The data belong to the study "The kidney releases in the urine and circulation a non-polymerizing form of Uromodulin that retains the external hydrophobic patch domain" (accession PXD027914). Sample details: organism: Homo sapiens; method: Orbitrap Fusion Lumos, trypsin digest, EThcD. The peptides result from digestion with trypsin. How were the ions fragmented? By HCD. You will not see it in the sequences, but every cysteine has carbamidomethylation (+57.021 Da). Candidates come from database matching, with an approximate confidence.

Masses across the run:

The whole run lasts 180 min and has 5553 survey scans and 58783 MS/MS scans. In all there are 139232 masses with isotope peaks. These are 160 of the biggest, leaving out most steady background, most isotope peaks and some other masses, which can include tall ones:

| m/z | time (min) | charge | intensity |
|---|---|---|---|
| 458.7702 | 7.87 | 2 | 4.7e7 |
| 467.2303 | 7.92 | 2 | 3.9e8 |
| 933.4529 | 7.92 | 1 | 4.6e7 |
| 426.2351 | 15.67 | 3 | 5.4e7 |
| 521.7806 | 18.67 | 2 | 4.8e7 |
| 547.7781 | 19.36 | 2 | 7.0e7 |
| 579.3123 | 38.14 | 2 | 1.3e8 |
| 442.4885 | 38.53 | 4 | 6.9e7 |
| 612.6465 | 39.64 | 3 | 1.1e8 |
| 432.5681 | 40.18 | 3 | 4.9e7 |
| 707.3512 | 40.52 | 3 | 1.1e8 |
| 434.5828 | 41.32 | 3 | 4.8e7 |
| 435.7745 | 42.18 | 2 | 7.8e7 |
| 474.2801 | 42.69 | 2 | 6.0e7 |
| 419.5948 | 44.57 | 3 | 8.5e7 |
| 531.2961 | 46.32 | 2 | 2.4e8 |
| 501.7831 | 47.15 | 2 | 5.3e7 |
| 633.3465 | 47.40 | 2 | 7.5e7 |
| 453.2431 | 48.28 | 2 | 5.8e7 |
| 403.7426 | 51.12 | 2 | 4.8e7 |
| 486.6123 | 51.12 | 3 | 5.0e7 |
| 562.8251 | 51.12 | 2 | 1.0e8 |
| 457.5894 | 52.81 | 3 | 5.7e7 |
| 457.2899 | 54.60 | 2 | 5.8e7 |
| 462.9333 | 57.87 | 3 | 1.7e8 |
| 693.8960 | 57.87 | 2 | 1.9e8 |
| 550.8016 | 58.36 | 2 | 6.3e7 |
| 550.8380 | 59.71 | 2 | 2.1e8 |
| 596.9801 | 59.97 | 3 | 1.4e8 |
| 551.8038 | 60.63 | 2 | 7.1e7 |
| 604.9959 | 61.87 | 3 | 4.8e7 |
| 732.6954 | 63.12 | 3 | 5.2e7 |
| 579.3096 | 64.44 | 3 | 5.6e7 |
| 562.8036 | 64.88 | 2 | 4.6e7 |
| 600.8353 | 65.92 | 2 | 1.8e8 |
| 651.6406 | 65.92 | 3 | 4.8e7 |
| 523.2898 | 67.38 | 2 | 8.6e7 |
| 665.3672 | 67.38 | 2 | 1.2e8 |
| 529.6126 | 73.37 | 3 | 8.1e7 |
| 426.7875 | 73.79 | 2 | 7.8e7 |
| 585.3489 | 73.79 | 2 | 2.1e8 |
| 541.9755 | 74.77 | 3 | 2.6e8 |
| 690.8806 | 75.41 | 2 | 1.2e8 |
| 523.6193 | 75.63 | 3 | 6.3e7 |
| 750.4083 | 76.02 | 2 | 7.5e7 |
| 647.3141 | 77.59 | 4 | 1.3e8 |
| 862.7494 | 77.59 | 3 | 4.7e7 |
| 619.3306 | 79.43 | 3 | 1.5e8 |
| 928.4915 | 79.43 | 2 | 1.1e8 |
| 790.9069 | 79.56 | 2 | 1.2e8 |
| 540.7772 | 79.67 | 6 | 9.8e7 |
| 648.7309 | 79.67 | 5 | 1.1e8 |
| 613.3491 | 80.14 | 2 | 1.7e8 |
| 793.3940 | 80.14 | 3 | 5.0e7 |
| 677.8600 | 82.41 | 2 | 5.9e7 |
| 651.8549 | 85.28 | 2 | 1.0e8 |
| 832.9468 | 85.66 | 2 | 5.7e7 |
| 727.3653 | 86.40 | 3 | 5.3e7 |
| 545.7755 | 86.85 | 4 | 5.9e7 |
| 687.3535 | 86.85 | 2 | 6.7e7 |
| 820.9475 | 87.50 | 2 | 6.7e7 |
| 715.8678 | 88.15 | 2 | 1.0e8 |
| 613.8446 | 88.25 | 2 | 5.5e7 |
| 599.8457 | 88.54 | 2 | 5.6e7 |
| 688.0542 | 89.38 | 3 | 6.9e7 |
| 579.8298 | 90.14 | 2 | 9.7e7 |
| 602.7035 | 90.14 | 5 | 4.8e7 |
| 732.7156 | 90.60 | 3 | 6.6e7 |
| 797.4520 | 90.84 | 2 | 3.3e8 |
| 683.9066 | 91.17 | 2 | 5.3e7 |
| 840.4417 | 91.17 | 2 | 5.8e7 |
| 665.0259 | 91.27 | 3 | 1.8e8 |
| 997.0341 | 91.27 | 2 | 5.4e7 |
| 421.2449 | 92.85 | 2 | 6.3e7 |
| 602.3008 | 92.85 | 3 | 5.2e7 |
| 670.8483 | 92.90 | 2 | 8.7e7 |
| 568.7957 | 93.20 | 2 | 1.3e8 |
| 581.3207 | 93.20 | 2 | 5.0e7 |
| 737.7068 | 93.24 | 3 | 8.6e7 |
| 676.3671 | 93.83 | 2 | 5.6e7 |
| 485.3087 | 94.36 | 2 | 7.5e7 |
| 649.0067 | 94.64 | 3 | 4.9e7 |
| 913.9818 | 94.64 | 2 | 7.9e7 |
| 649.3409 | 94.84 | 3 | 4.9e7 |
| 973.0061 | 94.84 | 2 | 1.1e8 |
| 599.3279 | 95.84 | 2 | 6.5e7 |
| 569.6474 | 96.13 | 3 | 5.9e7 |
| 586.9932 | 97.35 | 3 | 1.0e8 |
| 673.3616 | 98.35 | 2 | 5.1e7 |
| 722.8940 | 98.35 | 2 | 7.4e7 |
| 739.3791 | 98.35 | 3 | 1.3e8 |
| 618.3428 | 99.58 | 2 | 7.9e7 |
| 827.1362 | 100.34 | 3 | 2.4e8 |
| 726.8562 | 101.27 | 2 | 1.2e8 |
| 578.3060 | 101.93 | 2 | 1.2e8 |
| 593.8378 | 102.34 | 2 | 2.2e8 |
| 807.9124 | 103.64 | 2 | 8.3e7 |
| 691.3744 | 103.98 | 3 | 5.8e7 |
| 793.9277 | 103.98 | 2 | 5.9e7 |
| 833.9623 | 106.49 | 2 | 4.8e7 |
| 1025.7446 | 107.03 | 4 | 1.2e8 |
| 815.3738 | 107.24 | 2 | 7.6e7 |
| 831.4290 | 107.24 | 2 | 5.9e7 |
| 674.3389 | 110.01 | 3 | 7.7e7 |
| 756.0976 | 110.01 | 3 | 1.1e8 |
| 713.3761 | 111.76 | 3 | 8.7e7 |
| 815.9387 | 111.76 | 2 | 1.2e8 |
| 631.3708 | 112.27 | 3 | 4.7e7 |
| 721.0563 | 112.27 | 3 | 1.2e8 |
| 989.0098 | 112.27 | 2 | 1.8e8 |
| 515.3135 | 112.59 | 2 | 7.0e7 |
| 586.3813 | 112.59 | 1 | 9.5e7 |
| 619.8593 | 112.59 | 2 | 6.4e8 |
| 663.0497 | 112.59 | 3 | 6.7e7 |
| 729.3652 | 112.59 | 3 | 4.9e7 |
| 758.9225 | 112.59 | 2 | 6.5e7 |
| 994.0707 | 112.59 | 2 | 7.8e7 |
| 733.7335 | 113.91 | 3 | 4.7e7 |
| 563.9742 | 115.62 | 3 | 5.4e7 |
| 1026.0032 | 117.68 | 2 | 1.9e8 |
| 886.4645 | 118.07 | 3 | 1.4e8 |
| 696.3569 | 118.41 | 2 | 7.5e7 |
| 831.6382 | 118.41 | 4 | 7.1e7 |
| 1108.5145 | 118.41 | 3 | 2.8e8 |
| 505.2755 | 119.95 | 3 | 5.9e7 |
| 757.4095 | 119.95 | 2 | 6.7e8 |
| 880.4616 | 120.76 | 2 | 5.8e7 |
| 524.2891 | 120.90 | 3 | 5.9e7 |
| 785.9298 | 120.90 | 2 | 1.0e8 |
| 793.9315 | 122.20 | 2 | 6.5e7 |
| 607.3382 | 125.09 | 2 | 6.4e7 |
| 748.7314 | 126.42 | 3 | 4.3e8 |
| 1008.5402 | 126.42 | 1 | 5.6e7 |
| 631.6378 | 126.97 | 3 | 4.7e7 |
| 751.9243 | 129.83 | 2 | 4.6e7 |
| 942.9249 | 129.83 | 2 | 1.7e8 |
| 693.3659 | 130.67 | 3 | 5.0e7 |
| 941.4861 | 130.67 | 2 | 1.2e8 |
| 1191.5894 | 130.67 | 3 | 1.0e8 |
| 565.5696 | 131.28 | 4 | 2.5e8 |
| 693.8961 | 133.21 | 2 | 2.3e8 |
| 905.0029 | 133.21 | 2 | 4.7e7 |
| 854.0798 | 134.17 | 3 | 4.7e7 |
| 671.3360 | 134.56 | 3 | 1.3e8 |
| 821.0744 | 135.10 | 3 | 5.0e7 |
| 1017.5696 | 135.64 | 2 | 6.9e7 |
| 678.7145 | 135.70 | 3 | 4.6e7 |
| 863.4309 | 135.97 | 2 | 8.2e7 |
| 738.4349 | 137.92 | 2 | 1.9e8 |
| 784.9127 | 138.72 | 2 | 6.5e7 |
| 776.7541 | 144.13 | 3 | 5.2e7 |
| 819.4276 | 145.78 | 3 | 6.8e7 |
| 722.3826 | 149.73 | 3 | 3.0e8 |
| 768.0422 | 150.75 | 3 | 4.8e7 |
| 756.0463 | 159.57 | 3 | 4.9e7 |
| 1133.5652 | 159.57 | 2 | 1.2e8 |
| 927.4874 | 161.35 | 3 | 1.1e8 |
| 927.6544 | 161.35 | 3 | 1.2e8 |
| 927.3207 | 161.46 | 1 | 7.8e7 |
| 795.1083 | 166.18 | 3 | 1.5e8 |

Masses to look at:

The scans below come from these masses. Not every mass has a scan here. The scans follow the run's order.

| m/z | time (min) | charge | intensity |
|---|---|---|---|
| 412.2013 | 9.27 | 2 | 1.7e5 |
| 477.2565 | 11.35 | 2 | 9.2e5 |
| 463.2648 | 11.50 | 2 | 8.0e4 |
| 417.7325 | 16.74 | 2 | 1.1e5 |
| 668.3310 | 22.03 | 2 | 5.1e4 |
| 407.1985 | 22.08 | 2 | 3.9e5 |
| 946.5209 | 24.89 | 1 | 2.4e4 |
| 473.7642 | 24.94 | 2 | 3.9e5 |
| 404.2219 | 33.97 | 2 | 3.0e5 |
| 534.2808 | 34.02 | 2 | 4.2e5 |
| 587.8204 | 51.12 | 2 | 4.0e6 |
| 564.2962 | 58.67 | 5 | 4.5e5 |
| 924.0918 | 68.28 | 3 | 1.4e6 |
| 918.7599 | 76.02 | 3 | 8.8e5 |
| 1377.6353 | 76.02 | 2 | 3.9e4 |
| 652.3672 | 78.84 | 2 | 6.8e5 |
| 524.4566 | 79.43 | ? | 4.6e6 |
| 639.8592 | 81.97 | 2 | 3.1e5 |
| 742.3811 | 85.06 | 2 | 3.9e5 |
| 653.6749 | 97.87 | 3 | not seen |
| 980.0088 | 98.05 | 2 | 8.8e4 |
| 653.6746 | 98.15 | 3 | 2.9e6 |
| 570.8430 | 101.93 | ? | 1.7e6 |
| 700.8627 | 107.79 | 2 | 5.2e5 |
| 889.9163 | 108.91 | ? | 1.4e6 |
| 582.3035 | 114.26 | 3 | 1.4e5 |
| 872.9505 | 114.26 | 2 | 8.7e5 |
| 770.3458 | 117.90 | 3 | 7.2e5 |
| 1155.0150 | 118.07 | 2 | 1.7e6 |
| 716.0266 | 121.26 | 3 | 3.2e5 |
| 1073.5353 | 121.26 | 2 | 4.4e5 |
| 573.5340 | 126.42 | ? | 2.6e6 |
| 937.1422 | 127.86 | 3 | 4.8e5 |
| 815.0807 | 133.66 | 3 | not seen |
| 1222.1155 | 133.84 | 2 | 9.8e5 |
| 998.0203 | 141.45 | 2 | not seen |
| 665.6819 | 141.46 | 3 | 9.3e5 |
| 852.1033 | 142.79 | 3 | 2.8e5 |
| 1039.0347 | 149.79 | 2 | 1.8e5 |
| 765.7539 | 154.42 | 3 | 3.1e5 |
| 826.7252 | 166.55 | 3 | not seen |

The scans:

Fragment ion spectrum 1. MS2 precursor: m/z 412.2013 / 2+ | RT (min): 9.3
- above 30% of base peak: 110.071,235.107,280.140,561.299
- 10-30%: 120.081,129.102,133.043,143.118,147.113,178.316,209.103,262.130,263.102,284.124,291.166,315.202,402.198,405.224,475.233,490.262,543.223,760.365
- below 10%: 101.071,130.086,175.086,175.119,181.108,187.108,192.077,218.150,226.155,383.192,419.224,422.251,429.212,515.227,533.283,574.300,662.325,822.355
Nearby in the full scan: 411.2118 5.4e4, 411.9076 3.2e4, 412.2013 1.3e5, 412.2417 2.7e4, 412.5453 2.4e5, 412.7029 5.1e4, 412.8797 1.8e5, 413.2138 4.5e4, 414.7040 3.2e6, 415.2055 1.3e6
Putative peptide: DFAAQSGK (confidence 99%)
Labelled peaks:
Q immonium: 101.071
F immonium: 120.081
y1-H2O: 129.102
y1-NH3: 130.086
y1: 147.113
y2-NH3: 187.108
a2: 235.107
b2: 263.102
y3: 291.166
y4-NH3: 402.198
y4: 419.224
y5: 490.262
b5-H2O: 515.227
y6: 561.299

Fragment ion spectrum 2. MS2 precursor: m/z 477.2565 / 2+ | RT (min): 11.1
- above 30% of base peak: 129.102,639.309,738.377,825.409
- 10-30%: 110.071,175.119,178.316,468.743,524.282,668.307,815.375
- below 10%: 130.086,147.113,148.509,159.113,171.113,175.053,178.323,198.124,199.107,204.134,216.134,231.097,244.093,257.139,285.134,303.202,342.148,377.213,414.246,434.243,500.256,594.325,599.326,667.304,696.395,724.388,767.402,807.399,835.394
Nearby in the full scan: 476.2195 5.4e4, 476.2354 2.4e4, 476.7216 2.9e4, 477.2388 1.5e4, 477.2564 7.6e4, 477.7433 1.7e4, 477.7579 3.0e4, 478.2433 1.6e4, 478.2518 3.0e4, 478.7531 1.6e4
Putative peptide: KSVDFTTR (confidence 99%)
Labelled peaks:
y1: 175.119
b2-H2O: 198.124
b2-NH3: 199.107
b2: 216.134
y3: 377.213
p-NH3++: 468.743
y4: 524.282
y5: 639.309
y6: 738.377
y7-H2O: 807.399
y7: 825.409

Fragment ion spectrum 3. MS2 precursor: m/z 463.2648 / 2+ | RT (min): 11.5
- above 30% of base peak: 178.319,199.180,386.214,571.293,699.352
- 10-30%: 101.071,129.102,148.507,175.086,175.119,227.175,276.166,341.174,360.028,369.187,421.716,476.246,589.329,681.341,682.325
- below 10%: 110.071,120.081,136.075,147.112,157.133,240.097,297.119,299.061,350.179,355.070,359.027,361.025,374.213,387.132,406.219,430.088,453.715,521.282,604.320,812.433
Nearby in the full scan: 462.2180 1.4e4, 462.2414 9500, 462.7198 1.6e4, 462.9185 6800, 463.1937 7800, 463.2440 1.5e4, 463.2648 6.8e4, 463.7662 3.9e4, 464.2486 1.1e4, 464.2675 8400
Putative peptide: LIQGQPNR (confidence 85%)
Labelled peaks:
Q immonium: 101.071
y1: 175.119
a2: 199.180
b2: 227.175
y6++: 350.179
y3-NH3: 369.187
y3: 386.214
y5: 571.293
y6-NH3: 682.325
y6: 699.352
y7: 812.433

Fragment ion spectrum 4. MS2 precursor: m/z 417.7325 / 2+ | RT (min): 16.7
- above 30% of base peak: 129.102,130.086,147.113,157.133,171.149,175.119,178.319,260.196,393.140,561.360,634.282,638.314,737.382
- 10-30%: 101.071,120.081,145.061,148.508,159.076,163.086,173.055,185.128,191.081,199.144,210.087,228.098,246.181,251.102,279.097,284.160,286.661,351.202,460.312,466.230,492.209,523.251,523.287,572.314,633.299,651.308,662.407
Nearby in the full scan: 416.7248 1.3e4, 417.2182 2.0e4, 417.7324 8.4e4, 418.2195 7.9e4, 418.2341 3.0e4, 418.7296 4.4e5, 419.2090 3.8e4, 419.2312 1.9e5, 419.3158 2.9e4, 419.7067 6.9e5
Putative peptide: DGTTTVLK (confidence 99%)
Labelled peaks:
y1-H2O: 129.102
y1-NH3: 130.086
a2: 145.061
y1: 147.113
b2: 173.055
y2: 260.196
y4: 460.312
y5: 561.360
y6: 662.407
Likely also present: AIQGDGFK/2 at m/z 418.22, with b2 185.128, y3 351.202, y4 466.230, y5 523.251, y6 651.308

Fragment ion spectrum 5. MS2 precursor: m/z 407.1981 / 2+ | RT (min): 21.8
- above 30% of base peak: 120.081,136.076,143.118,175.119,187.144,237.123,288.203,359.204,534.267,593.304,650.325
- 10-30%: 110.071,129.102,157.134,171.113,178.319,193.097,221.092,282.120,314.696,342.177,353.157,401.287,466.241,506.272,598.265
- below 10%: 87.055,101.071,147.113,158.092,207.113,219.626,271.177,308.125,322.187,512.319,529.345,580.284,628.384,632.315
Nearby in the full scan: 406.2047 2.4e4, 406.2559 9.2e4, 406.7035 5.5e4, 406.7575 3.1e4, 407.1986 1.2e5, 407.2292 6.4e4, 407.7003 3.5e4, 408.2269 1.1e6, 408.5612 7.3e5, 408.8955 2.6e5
Putative peptide: YGSFPSR (confidence 99%)
Labelled peaks:
F immonium: 120.081
Y immonium: 136.076
y1-NH3: 158.092
y1: 175.119
a2: 193.097
b2: 221.092
b3: 308.125
y3-NH3: 342.177
y3: 359.204
y4: 506.272
y5: 593.304
y6-H2O: 632.315
y6: 650.325

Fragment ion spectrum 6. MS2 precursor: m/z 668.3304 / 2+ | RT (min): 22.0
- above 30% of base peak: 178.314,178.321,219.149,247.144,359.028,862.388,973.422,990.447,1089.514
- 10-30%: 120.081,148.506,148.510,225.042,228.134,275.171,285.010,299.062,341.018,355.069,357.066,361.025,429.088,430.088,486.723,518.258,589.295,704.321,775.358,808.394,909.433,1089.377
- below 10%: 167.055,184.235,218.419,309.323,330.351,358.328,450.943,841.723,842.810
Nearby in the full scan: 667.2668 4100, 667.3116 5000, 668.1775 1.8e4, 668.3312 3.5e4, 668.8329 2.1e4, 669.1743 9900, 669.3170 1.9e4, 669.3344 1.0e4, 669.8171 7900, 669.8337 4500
Putative peptide: VFVQSADANEQK (confidence 99%)
Labelled peaks:
F immonium: 120.081
a2: 219.149
int VQ: 228.134
b2: 247.144
y2: 275.171
y9-H2O++: 486.723
y4: 518.258
y5: 589.295
y6: 704.321
y7: 775.358
y8: 862.388
y9-NH3: 973.422
y9: 990.447
y10: 1089.514

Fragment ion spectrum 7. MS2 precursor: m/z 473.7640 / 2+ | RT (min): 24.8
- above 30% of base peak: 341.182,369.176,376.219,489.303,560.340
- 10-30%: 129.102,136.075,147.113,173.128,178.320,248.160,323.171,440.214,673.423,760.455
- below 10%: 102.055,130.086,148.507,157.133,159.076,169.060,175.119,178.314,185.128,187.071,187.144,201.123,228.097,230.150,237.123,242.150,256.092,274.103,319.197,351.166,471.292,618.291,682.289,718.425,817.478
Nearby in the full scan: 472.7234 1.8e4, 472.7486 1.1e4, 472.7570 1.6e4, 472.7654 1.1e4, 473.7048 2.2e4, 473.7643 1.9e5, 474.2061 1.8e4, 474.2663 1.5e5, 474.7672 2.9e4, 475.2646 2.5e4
Putative peptide: EGSLALGATK (confidence 99%)
Labelled peaks:
a1: 102.055
y1-H2O: 129.102
y1-NH3: 130.086
y1: 147.113
int LA-CO: 157.133
a2: 159.076
b2-H2O: 169.060
int SL-CO: 173.128
int LA: 185.128
b2: 187.071
int SL: 201.123
y2-H2O: 230.150
int ALG: 242.150
y2: 248.160
b3-H2O: 256.092
b3: 274.103
y3: 319.197
b4-H2O: 369.176
y4: 376.219
b5-H2O: 440.214
y5-H2O: 471.292
y5: 489.303
y6: 560.340
y7: 673.423
y8: 760.455
y9: 817.478

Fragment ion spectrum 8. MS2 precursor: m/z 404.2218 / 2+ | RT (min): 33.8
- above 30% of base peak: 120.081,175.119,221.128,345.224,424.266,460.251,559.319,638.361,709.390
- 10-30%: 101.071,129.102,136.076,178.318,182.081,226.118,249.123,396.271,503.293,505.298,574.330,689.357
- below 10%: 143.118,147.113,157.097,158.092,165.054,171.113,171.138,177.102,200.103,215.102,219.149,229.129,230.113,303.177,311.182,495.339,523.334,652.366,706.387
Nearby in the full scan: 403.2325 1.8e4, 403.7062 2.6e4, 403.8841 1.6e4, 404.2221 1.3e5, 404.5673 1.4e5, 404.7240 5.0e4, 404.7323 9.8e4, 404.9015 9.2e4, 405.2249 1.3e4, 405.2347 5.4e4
Putative peptide: TFVDVAR (confidence 99%)
Labelled peaks:
F immonium: 120.081
int VA-CO: 143.118
y1-NH3: 158.092
int VA: 171.113
y1: 175.119
int VD: 215.102
a2: 221.128
y2-NH3: 229.129
b2: 249.123
y3: 345.224
y4: 460.251
y5: 559.319
y6-NH3: 689.357
y6: 706.387

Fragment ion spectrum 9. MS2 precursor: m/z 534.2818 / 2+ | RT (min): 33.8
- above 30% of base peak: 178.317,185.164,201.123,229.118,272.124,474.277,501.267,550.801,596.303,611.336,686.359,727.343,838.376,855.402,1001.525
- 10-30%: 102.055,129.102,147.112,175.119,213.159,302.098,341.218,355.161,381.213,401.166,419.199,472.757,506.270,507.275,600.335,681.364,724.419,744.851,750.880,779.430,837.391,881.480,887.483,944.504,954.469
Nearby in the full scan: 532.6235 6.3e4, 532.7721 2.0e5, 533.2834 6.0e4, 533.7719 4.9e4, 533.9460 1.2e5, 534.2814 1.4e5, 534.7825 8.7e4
Putative peptide: LVQMSQYAK (confidence 99%)
Labelled peaks:
y1-H2O: 129.102
y1: 147.112
a2: 185.164
y2-NH3: 201.123
b2: 213.159
b3: 341.218
y3: 381.213
y7-H2O++: 419.199
y5: 596.303
y6: 727.343
y7-H2O: 837.391
y7-NH3: 838.376
y7: 855.402
y8: 954.469

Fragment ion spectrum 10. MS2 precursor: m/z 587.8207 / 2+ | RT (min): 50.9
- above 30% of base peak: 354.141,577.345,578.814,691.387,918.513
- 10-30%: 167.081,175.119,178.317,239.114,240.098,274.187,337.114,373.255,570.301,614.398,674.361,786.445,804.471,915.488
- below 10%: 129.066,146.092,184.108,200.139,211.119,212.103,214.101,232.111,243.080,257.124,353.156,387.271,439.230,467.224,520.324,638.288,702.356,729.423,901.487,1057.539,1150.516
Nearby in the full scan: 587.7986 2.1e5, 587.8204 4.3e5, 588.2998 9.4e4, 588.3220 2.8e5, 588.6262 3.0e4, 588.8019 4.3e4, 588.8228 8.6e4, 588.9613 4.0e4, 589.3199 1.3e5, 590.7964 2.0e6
Putative peptide: QQNLNGFVVR (confidence 99%)
Labelled peaks:
y1: 175.119
b2-H2O: 239.114
b2-NH3: 240.098
b2: 257.124
y2: 274.187
b3-H2O: 353.156
b3-NH3: 354.141
y3: 373.255
b4-NH3: 467.224
y4: 520.324
y5: 577.345
p-H2O++: 578.814
b6-NH3: 638.288
y6-NH3: 674.361
y6: 691.387
y7: 804.471
y8-NH3: 901.487
y8: 918.513
Likely also present: QMEGDGGLLVR/2 at m/z 587.80, with y3 387.271, y6 614.398, y7 729.423, y8 786.445, y9 915.488

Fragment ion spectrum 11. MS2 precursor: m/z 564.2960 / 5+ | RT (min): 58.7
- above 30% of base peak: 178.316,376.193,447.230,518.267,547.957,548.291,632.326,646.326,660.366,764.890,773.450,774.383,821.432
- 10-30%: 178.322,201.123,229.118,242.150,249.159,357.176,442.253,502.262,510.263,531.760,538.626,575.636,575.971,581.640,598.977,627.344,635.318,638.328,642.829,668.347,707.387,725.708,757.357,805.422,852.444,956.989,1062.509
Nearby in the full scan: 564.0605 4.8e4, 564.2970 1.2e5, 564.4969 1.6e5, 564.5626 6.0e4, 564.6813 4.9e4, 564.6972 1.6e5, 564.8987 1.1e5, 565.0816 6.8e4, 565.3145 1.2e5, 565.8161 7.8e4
Putative peptide: REDKPTSSKPSAPFITSTLQQAASNR (confidence 90%)
Labelled peaks:
int LQ: 242.150
y3: 376.193
y4: 447.230
b14+++: 510.263
y5: 518.267
b15+++: 547.957
b15+++ iso1: 548.291
b16+++: 581.640
b12++: 642.829
y6: 646.326
y7-NH3: 757.357
b14++: 764.890
y7: 774.383
b15++: 821.432
b18-H2O++: 956.989

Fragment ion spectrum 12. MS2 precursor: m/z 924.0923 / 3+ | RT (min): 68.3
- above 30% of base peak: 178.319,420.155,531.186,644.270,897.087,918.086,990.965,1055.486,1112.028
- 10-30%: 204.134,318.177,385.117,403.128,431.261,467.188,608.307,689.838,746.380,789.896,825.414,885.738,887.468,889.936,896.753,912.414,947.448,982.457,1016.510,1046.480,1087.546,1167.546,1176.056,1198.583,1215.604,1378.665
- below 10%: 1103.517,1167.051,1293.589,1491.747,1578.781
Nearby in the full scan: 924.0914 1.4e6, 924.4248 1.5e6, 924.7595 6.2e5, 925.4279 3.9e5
Putative peptide: QGSM(+15.99)QLESDEASLYQAENRGELNGK (confidence 99%)
Labelled peaks:
y2: 204.134
y3: 318.177
b4-NH3: 403.128
b4: 420.155
y4: 431.261
b5-NH3: 531.186
y11++: 608.307
b6-NH3: 644.270
y12++: 689.838
y13++: 746.380
y14++: 789.896
y15++: 825.414
y8: 887.468
y16++: 889.936
p-H2O+++: 918.086
y17++: 947.448
y18-NH3++: 982.457
y18++: 990.965
y9: 1016.510
y19-H2O++: 1046.480
y19++: 1055.486
y10: 1087.546
y20-NH3++: 1103.517
y20++: 1112.028
y21-H2O++: 1167.051
y21-NH3++: 1167.546
y21++: 1176.056
y11-NH3: 1198.583
y11: 1215.604
y12: 1378.665
y13: 1491.747
y14: 1578.781

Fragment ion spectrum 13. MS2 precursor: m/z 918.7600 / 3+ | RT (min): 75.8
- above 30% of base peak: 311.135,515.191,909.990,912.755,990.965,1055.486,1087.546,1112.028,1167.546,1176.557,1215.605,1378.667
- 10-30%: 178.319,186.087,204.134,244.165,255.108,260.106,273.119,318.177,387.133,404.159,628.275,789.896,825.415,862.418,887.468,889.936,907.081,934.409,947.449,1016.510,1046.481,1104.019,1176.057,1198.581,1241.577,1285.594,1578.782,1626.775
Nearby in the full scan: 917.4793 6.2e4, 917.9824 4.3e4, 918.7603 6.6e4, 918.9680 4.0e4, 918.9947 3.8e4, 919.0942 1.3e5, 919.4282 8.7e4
Against scan 12, this peptide measures about 16.00 Da lighter. Recurring here: that scan's y14++, y15++, y16++, y17++, y18++, y19++, y20++ and y21++. Shifted by that mass: scan 12's b4 to 404.159.
Putative peptide: QGSMQLESDEASLYQAENRGELNGK (confidence 99%)
Labelled peaks:
b2: 186.087
y2: 204.134
b3-H2O: 255.108
int MQ: 260.106
b3: 273.119
y3: 318.177
b4-NH3: 387.133
b4: 404.159
b5-NH3: 515.191
b6-NH3: 628.275
y14++: 789.896
y15++: 825.415
y8: 887.468
y16++: 889.936
p-H2O+++: 912.755
y17++: 947.449
y18++: 990.965
y9: 1016.510
y19-H2O++: 1046.481
y19++: 1055.486
y10: 1087.546
y20++: 1112.028
y21-NH3++: 1167.546
y21++: 1176.057
y21++ iso1: 1176.557
y11-NH3: 1198.581
y11: 1215.605
y22++: 1241.577
y12: 1378.667
y14: 1578.782

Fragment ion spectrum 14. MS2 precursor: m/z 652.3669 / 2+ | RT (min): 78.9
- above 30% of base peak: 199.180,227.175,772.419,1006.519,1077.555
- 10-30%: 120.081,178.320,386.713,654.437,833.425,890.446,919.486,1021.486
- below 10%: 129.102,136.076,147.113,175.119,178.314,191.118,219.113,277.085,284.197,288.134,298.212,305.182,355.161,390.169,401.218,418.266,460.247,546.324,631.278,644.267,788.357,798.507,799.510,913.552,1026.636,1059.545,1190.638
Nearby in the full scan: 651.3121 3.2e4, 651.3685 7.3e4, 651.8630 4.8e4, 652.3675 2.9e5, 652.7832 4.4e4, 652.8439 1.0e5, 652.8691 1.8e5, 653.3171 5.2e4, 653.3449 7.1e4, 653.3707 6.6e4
Putative peptide: ILASFPEQLGTK (confidence 99%)
Labelled peaks:
F immonium: 120.081
y1-H2O: 129.102
y1: 147.113
a2: 199.180
b2: 227.175
b3: 298.212
y3: 305.182
int PEQ: 355.161
y7++: 386.713
y4: 418.266
y8++: 460.247
y5: 546.324
y7: 772.419
y8: 919.486
y9: 1006.519
y10-H2O: 1059.545
y10: 1077.555
y11: 1190.638
Likely also present: GIIMGPNNYLGR/2 at m/z 652.84, with y1 175.119, b3 284.197, y7 833.425, y8 890.446, y9 1021.486

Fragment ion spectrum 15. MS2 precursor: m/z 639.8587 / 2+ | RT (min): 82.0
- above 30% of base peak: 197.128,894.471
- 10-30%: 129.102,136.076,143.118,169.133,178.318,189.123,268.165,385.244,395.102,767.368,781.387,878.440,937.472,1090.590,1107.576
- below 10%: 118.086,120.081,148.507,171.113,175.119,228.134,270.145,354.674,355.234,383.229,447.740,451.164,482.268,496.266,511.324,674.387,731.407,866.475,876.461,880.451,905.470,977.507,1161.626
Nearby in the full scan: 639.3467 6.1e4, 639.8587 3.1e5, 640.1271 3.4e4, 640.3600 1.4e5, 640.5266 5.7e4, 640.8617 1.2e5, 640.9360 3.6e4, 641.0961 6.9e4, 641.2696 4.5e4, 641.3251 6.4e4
Putative peptide: YGYKPTAIPVAV (confidence 85%)
Labelled peaks:
y1: 118.086
Y immonium: 136.076
int PV-CO: 169.133
y2-H2O: 171.113
y2: 189.123
int PV: 197.128
int PVA: 268.165
int PTA: 270.145
int PTAI: 383.229
y4: 385.244
b8++: 447.740
b9++: 496.266
b7: 781.387
a8: 866.475
b8-H2O: 876.461
b8: 894.471
b10: 1090.590
b11: 1161.626

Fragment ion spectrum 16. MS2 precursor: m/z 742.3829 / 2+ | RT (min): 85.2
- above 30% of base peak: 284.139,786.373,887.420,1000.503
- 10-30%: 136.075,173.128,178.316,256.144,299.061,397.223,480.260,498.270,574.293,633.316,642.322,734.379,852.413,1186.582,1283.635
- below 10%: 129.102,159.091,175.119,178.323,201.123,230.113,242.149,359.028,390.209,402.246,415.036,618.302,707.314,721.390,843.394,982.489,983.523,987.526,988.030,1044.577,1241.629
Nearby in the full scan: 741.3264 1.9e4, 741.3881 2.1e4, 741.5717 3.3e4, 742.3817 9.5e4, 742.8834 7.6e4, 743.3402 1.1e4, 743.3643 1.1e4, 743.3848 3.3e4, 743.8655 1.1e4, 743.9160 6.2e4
Putative peptide: TVPWLTPDGDVQR (confidence 99%)
Labelled peaks:
W immonium: 159.091
a2: 173.128
y1: 175.119
b2: 201.123
int PW-CO: 256.144
int PW: 284.139
int PWL: 397.223
y3: 402.246
int PWLT: 498.270
y5: 574.293
y11-H2O++: 633.316
y11++: 642.322
y7: 786.373
y8: 887.420
y9-H2O: 982.489
y9: 1000.503
y10: 1186.582
y11: 1283.635

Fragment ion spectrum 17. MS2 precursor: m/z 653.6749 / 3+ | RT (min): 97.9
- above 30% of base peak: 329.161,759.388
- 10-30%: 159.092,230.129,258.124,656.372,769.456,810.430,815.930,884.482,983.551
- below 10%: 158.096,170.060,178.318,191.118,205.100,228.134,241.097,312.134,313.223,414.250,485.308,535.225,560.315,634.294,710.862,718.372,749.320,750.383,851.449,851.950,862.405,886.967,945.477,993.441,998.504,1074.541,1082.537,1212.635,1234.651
Putative peptide: WAALPGEGGHVDLPLSSPR (confidence 99%)
Labelled peaks:
W immonium: 159.092
a2: 230.129
b2: 258.124
b3: 329.161
int PGEGGH: 535.225
y6: 656.372
y14++: 710.862
y15-H2O++: 750.383
y15++: 759.388
y7: 769.456
y16++: 815.930
y17++: 851.449
y17++ iso1: 851.950
y8: 884.482
y18++: 886.967
y9: 983.551
y12: 1234.651

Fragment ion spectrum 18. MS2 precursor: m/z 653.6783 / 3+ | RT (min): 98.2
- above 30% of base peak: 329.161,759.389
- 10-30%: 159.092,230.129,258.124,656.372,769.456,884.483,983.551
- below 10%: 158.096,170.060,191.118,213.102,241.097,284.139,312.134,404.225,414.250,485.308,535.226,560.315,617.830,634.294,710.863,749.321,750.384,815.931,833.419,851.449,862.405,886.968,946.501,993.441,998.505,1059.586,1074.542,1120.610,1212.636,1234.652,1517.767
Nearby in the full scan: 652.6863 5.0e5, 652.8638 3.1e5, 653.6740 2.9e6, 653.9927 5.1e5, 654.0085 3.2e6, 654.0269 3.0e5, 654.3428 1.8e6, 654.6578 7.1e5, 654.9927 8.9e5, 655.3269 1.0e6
Same precursor as scan 17 and at about the same time. Recurring here: that scan's y8, y9, y12, y14++, y15++, y16++, y17++ and y18++.
Putative peptide: WAALPGEGGHVDLPLSSPR (confidence 90%)
Labelled peaks:
W immonium: 159.092
a2: 230.129
b2: 258.124
b3: 329.161
int PGEGGH: 535.226
y12++: 617.830
y6: 656.372
y14++: 710.863
y15-H2O++: 750.384
y15++: 759.389
y7: 769.456
y16++: 815.931
y17++: 851.449
y8: 884.483
y18++: 886.968
y9: 983.551
y10: 1120.610
y12: 1234.652
y15: 1517.767

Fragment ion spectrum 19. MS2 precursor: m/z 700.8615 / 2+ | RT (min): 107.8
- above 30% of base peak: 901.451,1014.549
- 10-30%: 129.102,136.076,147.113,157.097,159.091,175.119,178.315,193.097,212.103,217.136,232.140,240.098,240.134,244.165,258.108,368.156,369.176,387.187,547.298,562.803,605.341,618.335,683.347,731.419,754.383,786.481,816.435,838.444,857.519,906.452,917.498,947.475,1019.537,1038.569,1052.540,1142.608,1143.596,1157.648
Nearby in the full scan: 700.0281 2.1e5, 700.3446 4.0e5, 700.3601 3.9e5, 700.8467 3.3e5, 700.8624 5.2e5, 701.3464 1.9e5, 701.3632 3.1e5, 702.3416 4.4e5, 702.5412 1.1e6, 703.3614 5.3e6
Putative peptide: (+43.01)-LTEIFAHAQAEK (confidence 85%)
Labelled peaks:
a1: 129.102
y1: 147.113
b1: 157.097
b2-H2O: 240.134
b3-H2O: 369.176
b3: 387.187
y6: 683.347
y7: 754.383
y8: 901.451
Likely also present: EQQPWLASVWR/2 at m/z 700.36, with y1 175.119, b2 258.108, y4 547.298, y5 618.335, y6 731.419, y7 917.498, y8 1014.549, y9 1142.608

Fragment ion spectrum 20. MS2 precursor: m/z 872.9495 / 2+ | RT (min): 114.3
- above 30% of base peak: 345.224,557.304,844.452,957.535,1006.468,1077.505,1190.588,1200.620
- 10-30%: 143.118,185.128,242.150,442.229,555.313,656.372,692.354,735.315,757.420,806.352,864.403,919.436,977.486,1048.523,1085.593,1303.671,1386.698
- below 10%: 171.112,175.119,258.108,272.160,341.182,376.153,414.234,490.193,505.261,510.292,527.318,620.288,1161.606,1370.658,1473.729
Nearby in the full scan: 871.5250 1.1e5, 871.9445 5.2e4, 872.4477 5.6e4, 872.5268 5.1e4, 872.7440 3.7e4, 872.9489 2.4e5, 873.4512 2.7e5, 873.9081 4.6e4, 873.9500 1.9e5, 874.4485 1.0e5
Putative peptide: LAEGALLASLADDTAEGK (confidence 99%)
Labelled peaks:
b2: 185.128
int GAL: 242.150
int AEG: 258.108
int LAS: 272.160
a5: 414.234
b5: 442.229
y5: 505.261
a6: 527.318
b6: 555.313
y6: 620.288
y7: 735.315
y8: 806.352
y9: 919.436
y10: 1006.468
y11: 1077.505
y12: 1190.588
y13: 1303.671

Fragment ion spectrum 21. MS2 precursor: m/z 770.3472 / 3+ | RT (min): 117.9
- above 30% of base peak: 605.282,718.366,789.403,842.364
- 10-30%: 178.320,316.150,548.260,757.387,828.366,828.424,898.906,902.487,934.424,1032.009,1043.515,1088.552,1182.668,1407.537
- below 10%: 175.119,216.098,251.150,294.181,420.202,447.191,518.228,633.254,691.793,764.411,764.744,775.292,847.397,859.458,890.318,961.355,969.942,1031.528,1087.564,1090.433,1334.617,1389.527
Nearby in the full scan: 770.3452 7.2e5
Putative peptide: SDIMADGPSTDMGELALGQNMR (confidence 99%)
Labelled peaks:
y1: 175.119
b3: 316.150
y3: 420.202
b4: 447.191
b5: 518.228
y4: 548.260
y5: 605.282
b6: 633.254
y6: 718.366
y7: 789.403
y8: 902.487
y9: 1031.528
y10: 1088.552
b11: 1090.433
y12: 1334.617
b14-H2O: 1389.527
b14: 1407.537

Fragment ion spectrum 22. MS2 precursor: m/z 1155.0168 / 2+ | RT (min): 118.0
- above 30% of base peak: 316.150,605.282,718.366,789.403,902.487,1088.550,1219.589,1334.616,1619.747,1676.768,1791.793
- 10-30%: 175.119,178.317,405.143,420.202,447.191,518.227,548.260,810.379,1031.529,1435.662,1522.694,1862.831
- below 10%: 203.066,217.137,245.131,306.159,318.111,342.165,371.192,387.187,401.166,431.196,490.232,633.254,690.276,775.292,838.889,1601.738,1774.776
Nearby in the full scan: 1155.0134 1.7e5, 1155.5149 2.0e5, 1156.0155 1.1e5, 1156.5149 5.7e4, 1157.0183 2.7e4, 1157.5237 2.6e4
Same neutral mass as scan 21, in a different charge state and at about the same time. The peaks in common include that scan's y4, y5, y6, y7, y8, y9, y10 and y12.
Putative peptide: SDIMADGPSTDMGELALGQNMR (confidence 99%)
Labelled peaks:
y1: 175.119
b2: 203.066
int IM-CO: 217.137
int IM: 245.131
y2: 306.159
b3: 316.150
int MAD: 318.111
int GELA: 371.192
int PSTD: 401.166
int TDMG: 405.143
y3: 420.202
int DIMA: 431.196
b4: 447.191
a5: 490.232
b5: 518.227
y4: 548.260
y5: 605.282
b6: 633.254
b7: 690.276
y6: 718.366
y7: 789.403
y15++: 810.379
y16++: 838.889
y8: 902.487
y9: 1031.529
y10: 1088.550
y11: 1219.589
y12: 1334.616
y13: 1435.662
y14: 1522.694
y15-H2O: 1601.738
y15: 1619.747
y16: 1676.768
y17-NH3: 1774.776
y17: 1791.793
y18: 1862.831

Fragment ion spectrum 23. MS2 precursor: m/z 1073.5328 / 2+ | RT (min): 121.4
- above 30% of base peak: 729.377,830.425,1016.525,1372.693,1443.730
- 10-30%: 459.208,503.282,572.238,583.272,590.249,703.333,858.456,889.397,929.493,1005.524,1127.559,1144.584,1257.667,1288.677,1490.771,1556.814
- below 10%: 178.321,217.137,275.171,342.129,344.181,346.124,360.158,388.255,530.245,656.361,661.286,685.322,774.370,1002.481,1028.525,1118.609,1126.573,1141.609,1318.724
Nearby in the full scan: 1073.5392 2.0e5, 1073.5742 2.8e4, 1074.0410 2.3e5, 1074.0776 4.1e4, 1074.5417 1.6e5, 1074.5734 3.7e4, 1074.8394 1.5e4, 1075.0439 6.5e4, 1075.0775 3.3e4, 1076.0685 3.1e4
Putative peptide: LMDTELADLQSVTPEDIQK (confidence 99%)
Labelled peaks:
a2: 217.137
y2: 275.171
int PED: 342.129
int TEL: 344.181
int DTE: 346.124
b3: 360.158
y3: 388.255
int DTEL: 459.208
y4: 503.282
b5-H2O: 572.238
int PEDIQ: 583.272
b5: 590.249
b6-H2O: 685.322
b6: 703.333
y6: 729.377
b7: 774.370
y7: 830.425
b8: 889.397
y8: 929.493
b9: 1002.481
y9: 1016.525
y10-H2O: 1126.573
y10-NH3: 1127.559
y10: 1144.584
y11: 1257.667
y12: 1372.693
y13: 1443.730
y14: 1556.814

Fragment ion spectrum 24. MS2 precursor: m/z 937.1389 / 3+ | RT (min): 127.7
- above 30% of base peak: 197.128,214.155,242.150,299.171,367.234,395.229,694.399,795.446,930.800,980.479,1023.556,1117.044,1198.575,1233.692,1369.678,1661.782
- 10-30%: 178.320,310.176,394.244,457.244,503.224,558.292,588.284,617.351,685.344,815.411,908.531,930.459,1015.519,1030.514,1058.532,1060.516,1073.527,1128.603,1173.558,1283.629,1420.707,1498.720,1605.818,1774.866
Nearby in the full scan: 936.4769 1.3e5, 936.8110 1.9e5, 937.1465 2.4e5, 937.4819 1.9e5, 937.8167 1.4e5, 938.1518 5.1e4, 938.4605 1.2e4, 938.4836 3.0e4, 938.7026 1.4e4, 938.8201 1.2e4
Putative peptide: LNPNYQIDFVGADEPIDITPHTLAR (confidence 90%)
Labelled peaks:
int PNYQ: 503.224
y11++: 617.351
y6: 694.399
y7: 795.446
y8: 908.531
y9: 1023.556
y11: 1233.692
y15: 1605.818
Likely also present: QLGIYSSVGQLYEPVDKDQVMFYK/3 at m/z 936.47, with b2 242.150, b3 299.171, y2 310.176, y3 457.244, y4 588.284, y6 815.411, y8 1058.532, y9 1173.558, y11 1369.678, y12 1498.720, y13 1661.782, y14 1774.866

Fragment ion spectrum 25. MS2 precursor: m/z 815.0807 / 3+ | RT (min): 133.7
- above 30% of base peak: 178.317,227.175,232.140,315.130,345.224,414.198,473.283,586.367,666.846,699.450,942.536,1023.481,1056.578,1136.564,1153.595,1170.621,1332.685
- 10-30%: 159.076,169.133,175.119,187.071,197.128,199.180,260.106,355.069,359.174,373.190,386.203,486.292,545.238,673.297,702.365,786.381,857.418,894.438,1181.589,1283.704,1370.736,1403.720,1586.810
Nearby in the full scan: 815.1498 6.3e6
Putative peptide: GEQVMQIASESINNENLLQLGR (confidence 99%)
Labelled peaks:
a2: 159.076
y1: 175.119
b2: 187.071
int LL-CO: 199.180
int LL: 227.175
y2: 232.140
int MQ: 260.106
b3: 315.130
y3: 345.224
int QVM: 359.174
int MQI: 373.190
a4: 386.203
b4: 414.198
y4: 473.283
b5: 545.238
y5: 586.367
b6: 673.297
y6: 699.450
b7: 786.381
b8: 857.418
y8: 942.536
y9: 1056.578
y10-NH3: 1153.595
y10: 1170.621
y11: 1283.704
y12: 1370.736
y14: 1586.810

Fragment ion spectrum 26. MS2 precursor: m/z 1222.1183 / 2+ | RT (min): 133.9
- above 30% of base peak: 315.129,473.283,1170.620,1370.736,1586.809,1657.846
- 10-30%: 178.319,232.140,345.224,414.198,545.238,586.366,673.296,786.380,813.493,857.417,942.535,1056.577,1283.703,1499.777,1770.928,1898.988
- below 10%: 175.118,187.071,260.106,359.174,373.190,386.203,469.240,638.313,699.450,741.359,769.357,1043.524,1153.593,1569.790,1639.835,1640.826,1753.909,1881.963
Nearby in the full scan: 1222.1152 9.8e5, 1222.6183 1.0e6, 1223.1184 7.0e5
Same neutral mass as scan 25, at another charge and at about the same time. Shared peaks include that scan's y5, y6, y8, y9, y10, y11, y12 and y14.
Putative peptide: GEQVMQIASESINNENLLQLGR (confidence 99%)
Labelled peaks:
y1: 175.118
b2: 187.071
y2: 232.140
int MQ: 260.106
b3: 315.129
y3: 345.224
int QVM: 359.174
int MQI: 373.190
a4: 386.203
b4: 414.198
y4: 473.283
b5: 545.238
y5: 586.366
b6: 673.296
y6: 699.450
b7-NH3: 769.357
b7: 786.380
y7: 813.493
b8: 857.417
y8: 942.535
y9: 1056.577
y10-NH3: 1153.593
y10: 1170.620
y11: 1283.703
y12: 1370.736
y13: 1499.777
y14-NH3: 1569.790
y14: 1586.809
y15-H2O: 1639.835
y15-NH3: 1640.826
y15: 1657.846
y16-NH3: 1753.909
y16: 1770.928
y17-NH3: 1881.963
y17: 1898.988

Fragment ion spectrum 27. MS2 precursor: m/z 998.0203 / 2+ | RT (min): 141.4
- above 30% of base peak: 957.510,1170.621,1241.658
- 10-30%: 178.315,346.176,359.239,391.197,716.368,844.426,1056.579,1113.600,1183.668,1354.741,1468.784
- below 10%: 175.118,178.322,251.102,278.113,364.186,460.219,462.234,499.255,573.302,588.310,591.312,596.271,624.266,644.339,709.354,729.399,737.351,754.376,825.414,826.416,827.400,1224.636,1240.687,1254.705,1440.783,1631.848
Putative peptide: YSIYNLAGGVIQGANDALR (confidence 99%)
Labelled peaks:
y1: 175.118
b2: 251.102
int YN: 278.113
b3-H2O: 346.176
y3: 359.239
b3: 364.186
int IYN: 391.197
int YNLA: 462.234
y5: 588.310
b5-NH3: 624.266
y7: 716.368
b6-NH3: 737.351
b6: 754.376
b7: 825.414
y8-H2O: 826.416
y8-NH3: 827.400
y8: 844.426
y9: 957.510
y10: 1056.579
y11: 1113.600
y12: 1170.621
y13-NH3: 1224.636
y13: 1241.658
y14: 1354.741
y15: 1468.784
y16: 1631.848

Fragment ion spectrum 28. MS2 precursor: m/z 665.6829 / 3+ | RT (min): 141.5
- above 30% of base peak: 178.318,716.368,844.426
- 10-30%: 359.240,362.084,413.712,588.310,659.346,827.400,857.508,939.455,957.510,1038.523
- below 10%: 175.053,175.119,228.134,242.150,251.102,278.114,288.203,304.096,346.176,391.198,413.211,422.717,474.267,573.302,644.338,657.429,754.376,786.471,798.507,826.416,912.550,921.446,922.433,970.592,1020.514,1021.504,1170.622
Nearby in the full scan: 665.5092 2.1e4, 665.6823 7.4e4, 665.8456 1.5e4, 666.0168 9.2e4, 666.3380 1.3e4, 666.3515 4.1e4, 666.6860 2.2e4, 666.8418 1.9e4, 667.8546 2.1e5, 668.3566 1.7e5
The same neutral mass as scan 27, at another charge and at about the same time. Recurring here: that scan's b6, y1, y3, y5, y7, y8, y9 and y12.
Putative peptide: YSIYNLAGGVIQGANDALR (confidence 99%)
Labelled peaks:
y1: 175.119
int NL: 228.134
int IQ: 242.150
b2: 251.102
int YN: 278.114
y2: 288.203
b3-H2O: 346.176
y3: 359.240
int IYN: 391.198
y8-H2O++: 413.712
y8++: 422.717
y4: 474.267
y5: 588.310
y6: 659.346
y7: 716.368
b6: 754.376
y8-H2O: 826.416
y8-NH3: 827.400
y8: 844.426
b9-H2O: 921.446
b9-NH3: 922.433
b9: 939.455
y9: 957.510
b10-H2O: 1020.514
b10-NH3: 1021.504
b10: 1038.523
y12: 1170.622

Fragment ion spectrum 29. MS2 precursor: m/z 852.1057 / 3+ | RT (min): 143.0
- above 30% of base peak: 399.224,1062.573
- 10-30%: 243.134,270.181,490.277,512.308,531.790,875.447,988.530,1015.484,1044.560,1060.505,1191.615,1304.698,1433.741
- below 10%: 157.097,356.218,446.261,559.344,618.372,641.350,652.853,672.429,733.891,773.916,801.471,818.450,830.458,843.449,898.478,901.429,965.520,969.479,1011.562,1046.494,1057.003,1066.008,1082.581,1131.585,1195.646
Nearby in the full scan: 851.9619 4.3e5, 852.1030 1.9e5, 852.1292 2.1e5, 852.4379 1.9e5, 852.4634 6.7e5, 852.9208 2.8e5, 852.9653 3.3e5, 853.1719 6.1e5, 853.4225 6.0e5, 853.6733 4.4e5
Putative peptide: HTGIGFDQLLLVEAPSNPEVDFR (confidence 55%) / HTGIGFDQLLIVEAPSNPEVDFR (confidence 5%)
Leucine and isoleucine cannot be told apart here.
Labelled peaks (first sequence):
b9: 969.479
y9: 1060.505
b10: 1082.581
b11: 1195.646

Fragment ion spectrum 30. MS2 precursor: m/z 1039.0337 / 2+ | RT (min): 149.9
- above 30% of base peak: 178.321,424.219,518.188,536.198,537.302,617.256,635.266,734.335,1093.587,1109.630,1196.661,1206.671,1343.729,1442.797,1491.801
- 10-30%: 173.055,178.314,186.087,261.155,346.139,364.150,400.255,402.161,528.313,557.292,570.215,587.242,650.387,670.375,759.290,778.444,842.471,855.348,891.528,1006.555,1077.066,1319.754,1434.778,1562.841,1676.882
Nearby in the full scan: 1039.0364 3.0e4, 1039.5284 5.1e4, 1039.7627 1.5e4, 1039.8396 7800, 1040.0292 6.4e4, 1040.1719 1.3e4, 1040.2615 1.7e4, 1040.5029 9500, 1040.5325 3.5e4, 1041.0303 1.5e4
Putative peptide: (+43.01)-EFDTVVFSAPVNTVQGPVK (confidence 90%)
Labelled peaks:
b1: 173.055
int QG: 186.087
int FDT-H2O: 346.139
int FDT: 364.150
y4: 400.255
b4-H2O: 518.188
y5: 528.313
b4: 536.198
b5-H2O: 617.256
b5: 635.266
b6: 734.335
y8: 842.471
y11: 1109.630
y12: 1196.661
y13: 1343.729
y14: 1442.797

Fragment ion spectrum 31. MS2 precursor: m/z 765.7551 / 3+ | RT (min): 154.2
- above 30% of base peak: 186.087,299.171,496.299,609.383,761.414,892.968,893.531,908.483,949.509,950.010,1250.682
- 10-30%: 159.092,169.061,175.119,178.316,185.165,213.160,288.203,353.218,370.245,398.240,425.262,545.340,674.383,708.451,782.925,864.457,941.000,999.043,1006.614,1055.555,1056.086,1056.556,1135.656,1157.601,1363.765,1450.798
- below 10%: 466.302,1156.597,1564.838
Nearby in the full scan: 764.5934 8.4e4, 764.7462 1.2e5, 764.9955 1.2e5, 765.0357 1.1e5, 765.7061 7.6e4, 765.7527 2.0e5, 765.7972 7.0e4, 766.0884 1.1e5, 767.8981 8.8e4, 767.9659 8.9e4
Putative peptide: GQLVIGYNSLDELQGVLAHIR (confidence 99%)
Labelled peaks:
b2-NH3: 169.061
y1: 175.119
int LV-CO: 185.165
b2: 186.087
int LV: 213.160
y2: 288.203
b3: 299.171
a4: 370.245
b4: 398.240
y3: 425.262
y4: 496.299
y5: 609.383
y6: 708.451
y14++: 782.925
y15++: 864.457
y16++: 892.968
y8: 893.531
y17-NH3++: 941.000
y17++: 949.509
y17++ iso1: 950.010
y18++: 999.043
y9: 1006.614
y10: 1135.656
y11: 1250.682
y12: 1363.765
y13: 1450.798
y14: 1564.838
Likely also present: LKASDCEFWTFFSESVLAR/3 at m/z 765.04, with y5 545.340, y6 674.383, y7 761.414, y8 908.483, y9 1055.555, y10 1156.597

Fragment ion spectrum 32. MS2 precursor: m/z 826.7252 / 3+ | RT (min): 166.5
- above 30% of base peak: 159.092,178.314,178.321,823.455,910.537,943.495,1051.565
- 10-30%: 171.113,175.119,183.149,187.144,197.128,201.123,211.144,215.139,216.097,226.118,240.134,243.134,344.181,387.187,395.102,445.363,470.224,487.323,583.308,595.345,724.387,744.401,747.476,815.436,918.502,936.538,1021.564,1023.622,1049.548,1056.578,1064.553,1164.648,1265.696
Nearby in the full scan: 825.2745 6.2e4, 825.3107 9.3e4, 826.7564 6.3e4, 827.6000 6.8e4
Putative peptide: SNDEWSVLCQMAIGAAEQALQR picked at isotope +1 (confidence 60%)
Labelled peaks:
W immonium: 159.092
y1: 175.119
y6: 744.401
y7: 815.436
y9: 943.495
y10: 1056.578

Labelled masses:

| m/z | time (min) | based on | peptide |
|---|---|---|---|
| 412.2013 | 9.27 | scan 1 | DFAAQSGK |
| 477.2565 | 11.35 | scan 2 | KSVDFTTR |
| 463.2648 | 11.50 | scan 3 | LIQGQPNR |
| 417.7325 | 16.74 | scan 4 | DGTTTVLK |
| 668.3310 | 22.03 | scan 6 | VFVQSADANEQK |
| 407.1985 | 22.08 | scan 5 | YGSFPSR |
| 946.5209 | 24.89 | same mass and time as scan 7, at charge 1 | EGSLALGATK |
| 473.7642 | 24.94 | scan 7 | EGSLALGATK |
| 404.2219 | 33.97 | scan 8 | TFVDVAR |
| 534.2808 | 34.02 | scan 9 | LVQMSQYAK |
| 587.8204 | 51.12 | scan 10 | QQNLNGFVVR |
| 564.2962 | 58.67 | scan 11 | REDKPTSSKPSAPFITSTLQQAASNR |
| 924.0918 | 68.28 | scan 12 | QGSM(+15.99)QLESDEASLYQAENRGELNGK |
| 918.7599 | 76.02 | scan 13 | QGSMQLESDEASLYQAENRGELNGK |
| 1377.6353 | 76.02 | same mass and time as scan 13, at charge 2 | QGSMQLESDEASLYQAENRGELNGK |
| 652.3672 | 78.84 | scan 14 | ILASFPEQLGTK |
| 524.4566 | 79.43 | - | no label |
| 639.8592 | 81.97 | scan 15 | YGYKPTAIPVAV |
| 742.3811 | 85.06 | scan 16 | TVPWLTPDGDVQR |
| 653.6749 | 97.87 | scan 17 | WAALPGEGGHVDLPLSSPR |
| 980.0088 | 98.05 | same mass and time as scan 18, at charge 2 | WAALPGEGGHVDLPLSSPR |
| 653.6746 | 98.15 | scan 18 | WAALPGEGGHVDLPLSSPR |
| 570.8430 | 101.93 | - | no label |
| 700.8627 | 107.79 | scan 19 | (+43.01)-LTEIFAHAQAEK |
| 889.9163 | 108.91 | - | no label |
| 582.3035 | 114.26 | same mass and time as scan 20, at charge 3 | LAEGALLASLADDTAEGK |
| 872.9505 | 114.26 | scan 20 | LAEGALLASLADDTAEGK |
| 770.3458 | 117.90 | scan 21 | SDIMADGPSTDMGELALGQNMR |
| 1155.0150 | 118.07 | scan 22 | SDIMADGPSTDMGELALGQNMR |
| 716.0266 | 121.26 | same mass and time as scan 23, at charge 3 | LMDTELADLQSVTPEDIQK |
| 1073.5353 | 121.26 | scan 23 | LMDTELADLQSVTPEDIQK |
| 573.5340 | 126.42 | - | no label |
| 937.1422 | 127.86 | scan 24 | LNPNYQIDFVGADEPIDITPHTLAR |
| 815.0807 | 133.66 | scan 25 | GEQVMQIASESINNENLLQLGR |
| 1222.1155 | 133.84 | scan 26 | GEQVMQIASESINNENLLQLGR |
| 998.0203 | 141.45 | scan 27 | YSIYNLAGGVIQGANDALR |
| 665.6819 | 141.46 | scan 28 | YSIYNLAGGVIQGANDALR |
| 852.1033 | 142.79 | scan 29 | HTGIGFDQLLLVEAPSNPEVDFR (uncertain) |
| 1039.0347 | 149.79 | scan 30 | (+43.01)-EFDTVVFSAPVNTVQGPVK |
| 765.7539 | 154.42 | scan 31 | GQLVIGYNSLDELQGVLAHIR |
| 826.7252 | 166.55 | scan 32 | SNDEWSVLCQMAIGAAEQALQR picked at isotope +1 (uncertain) |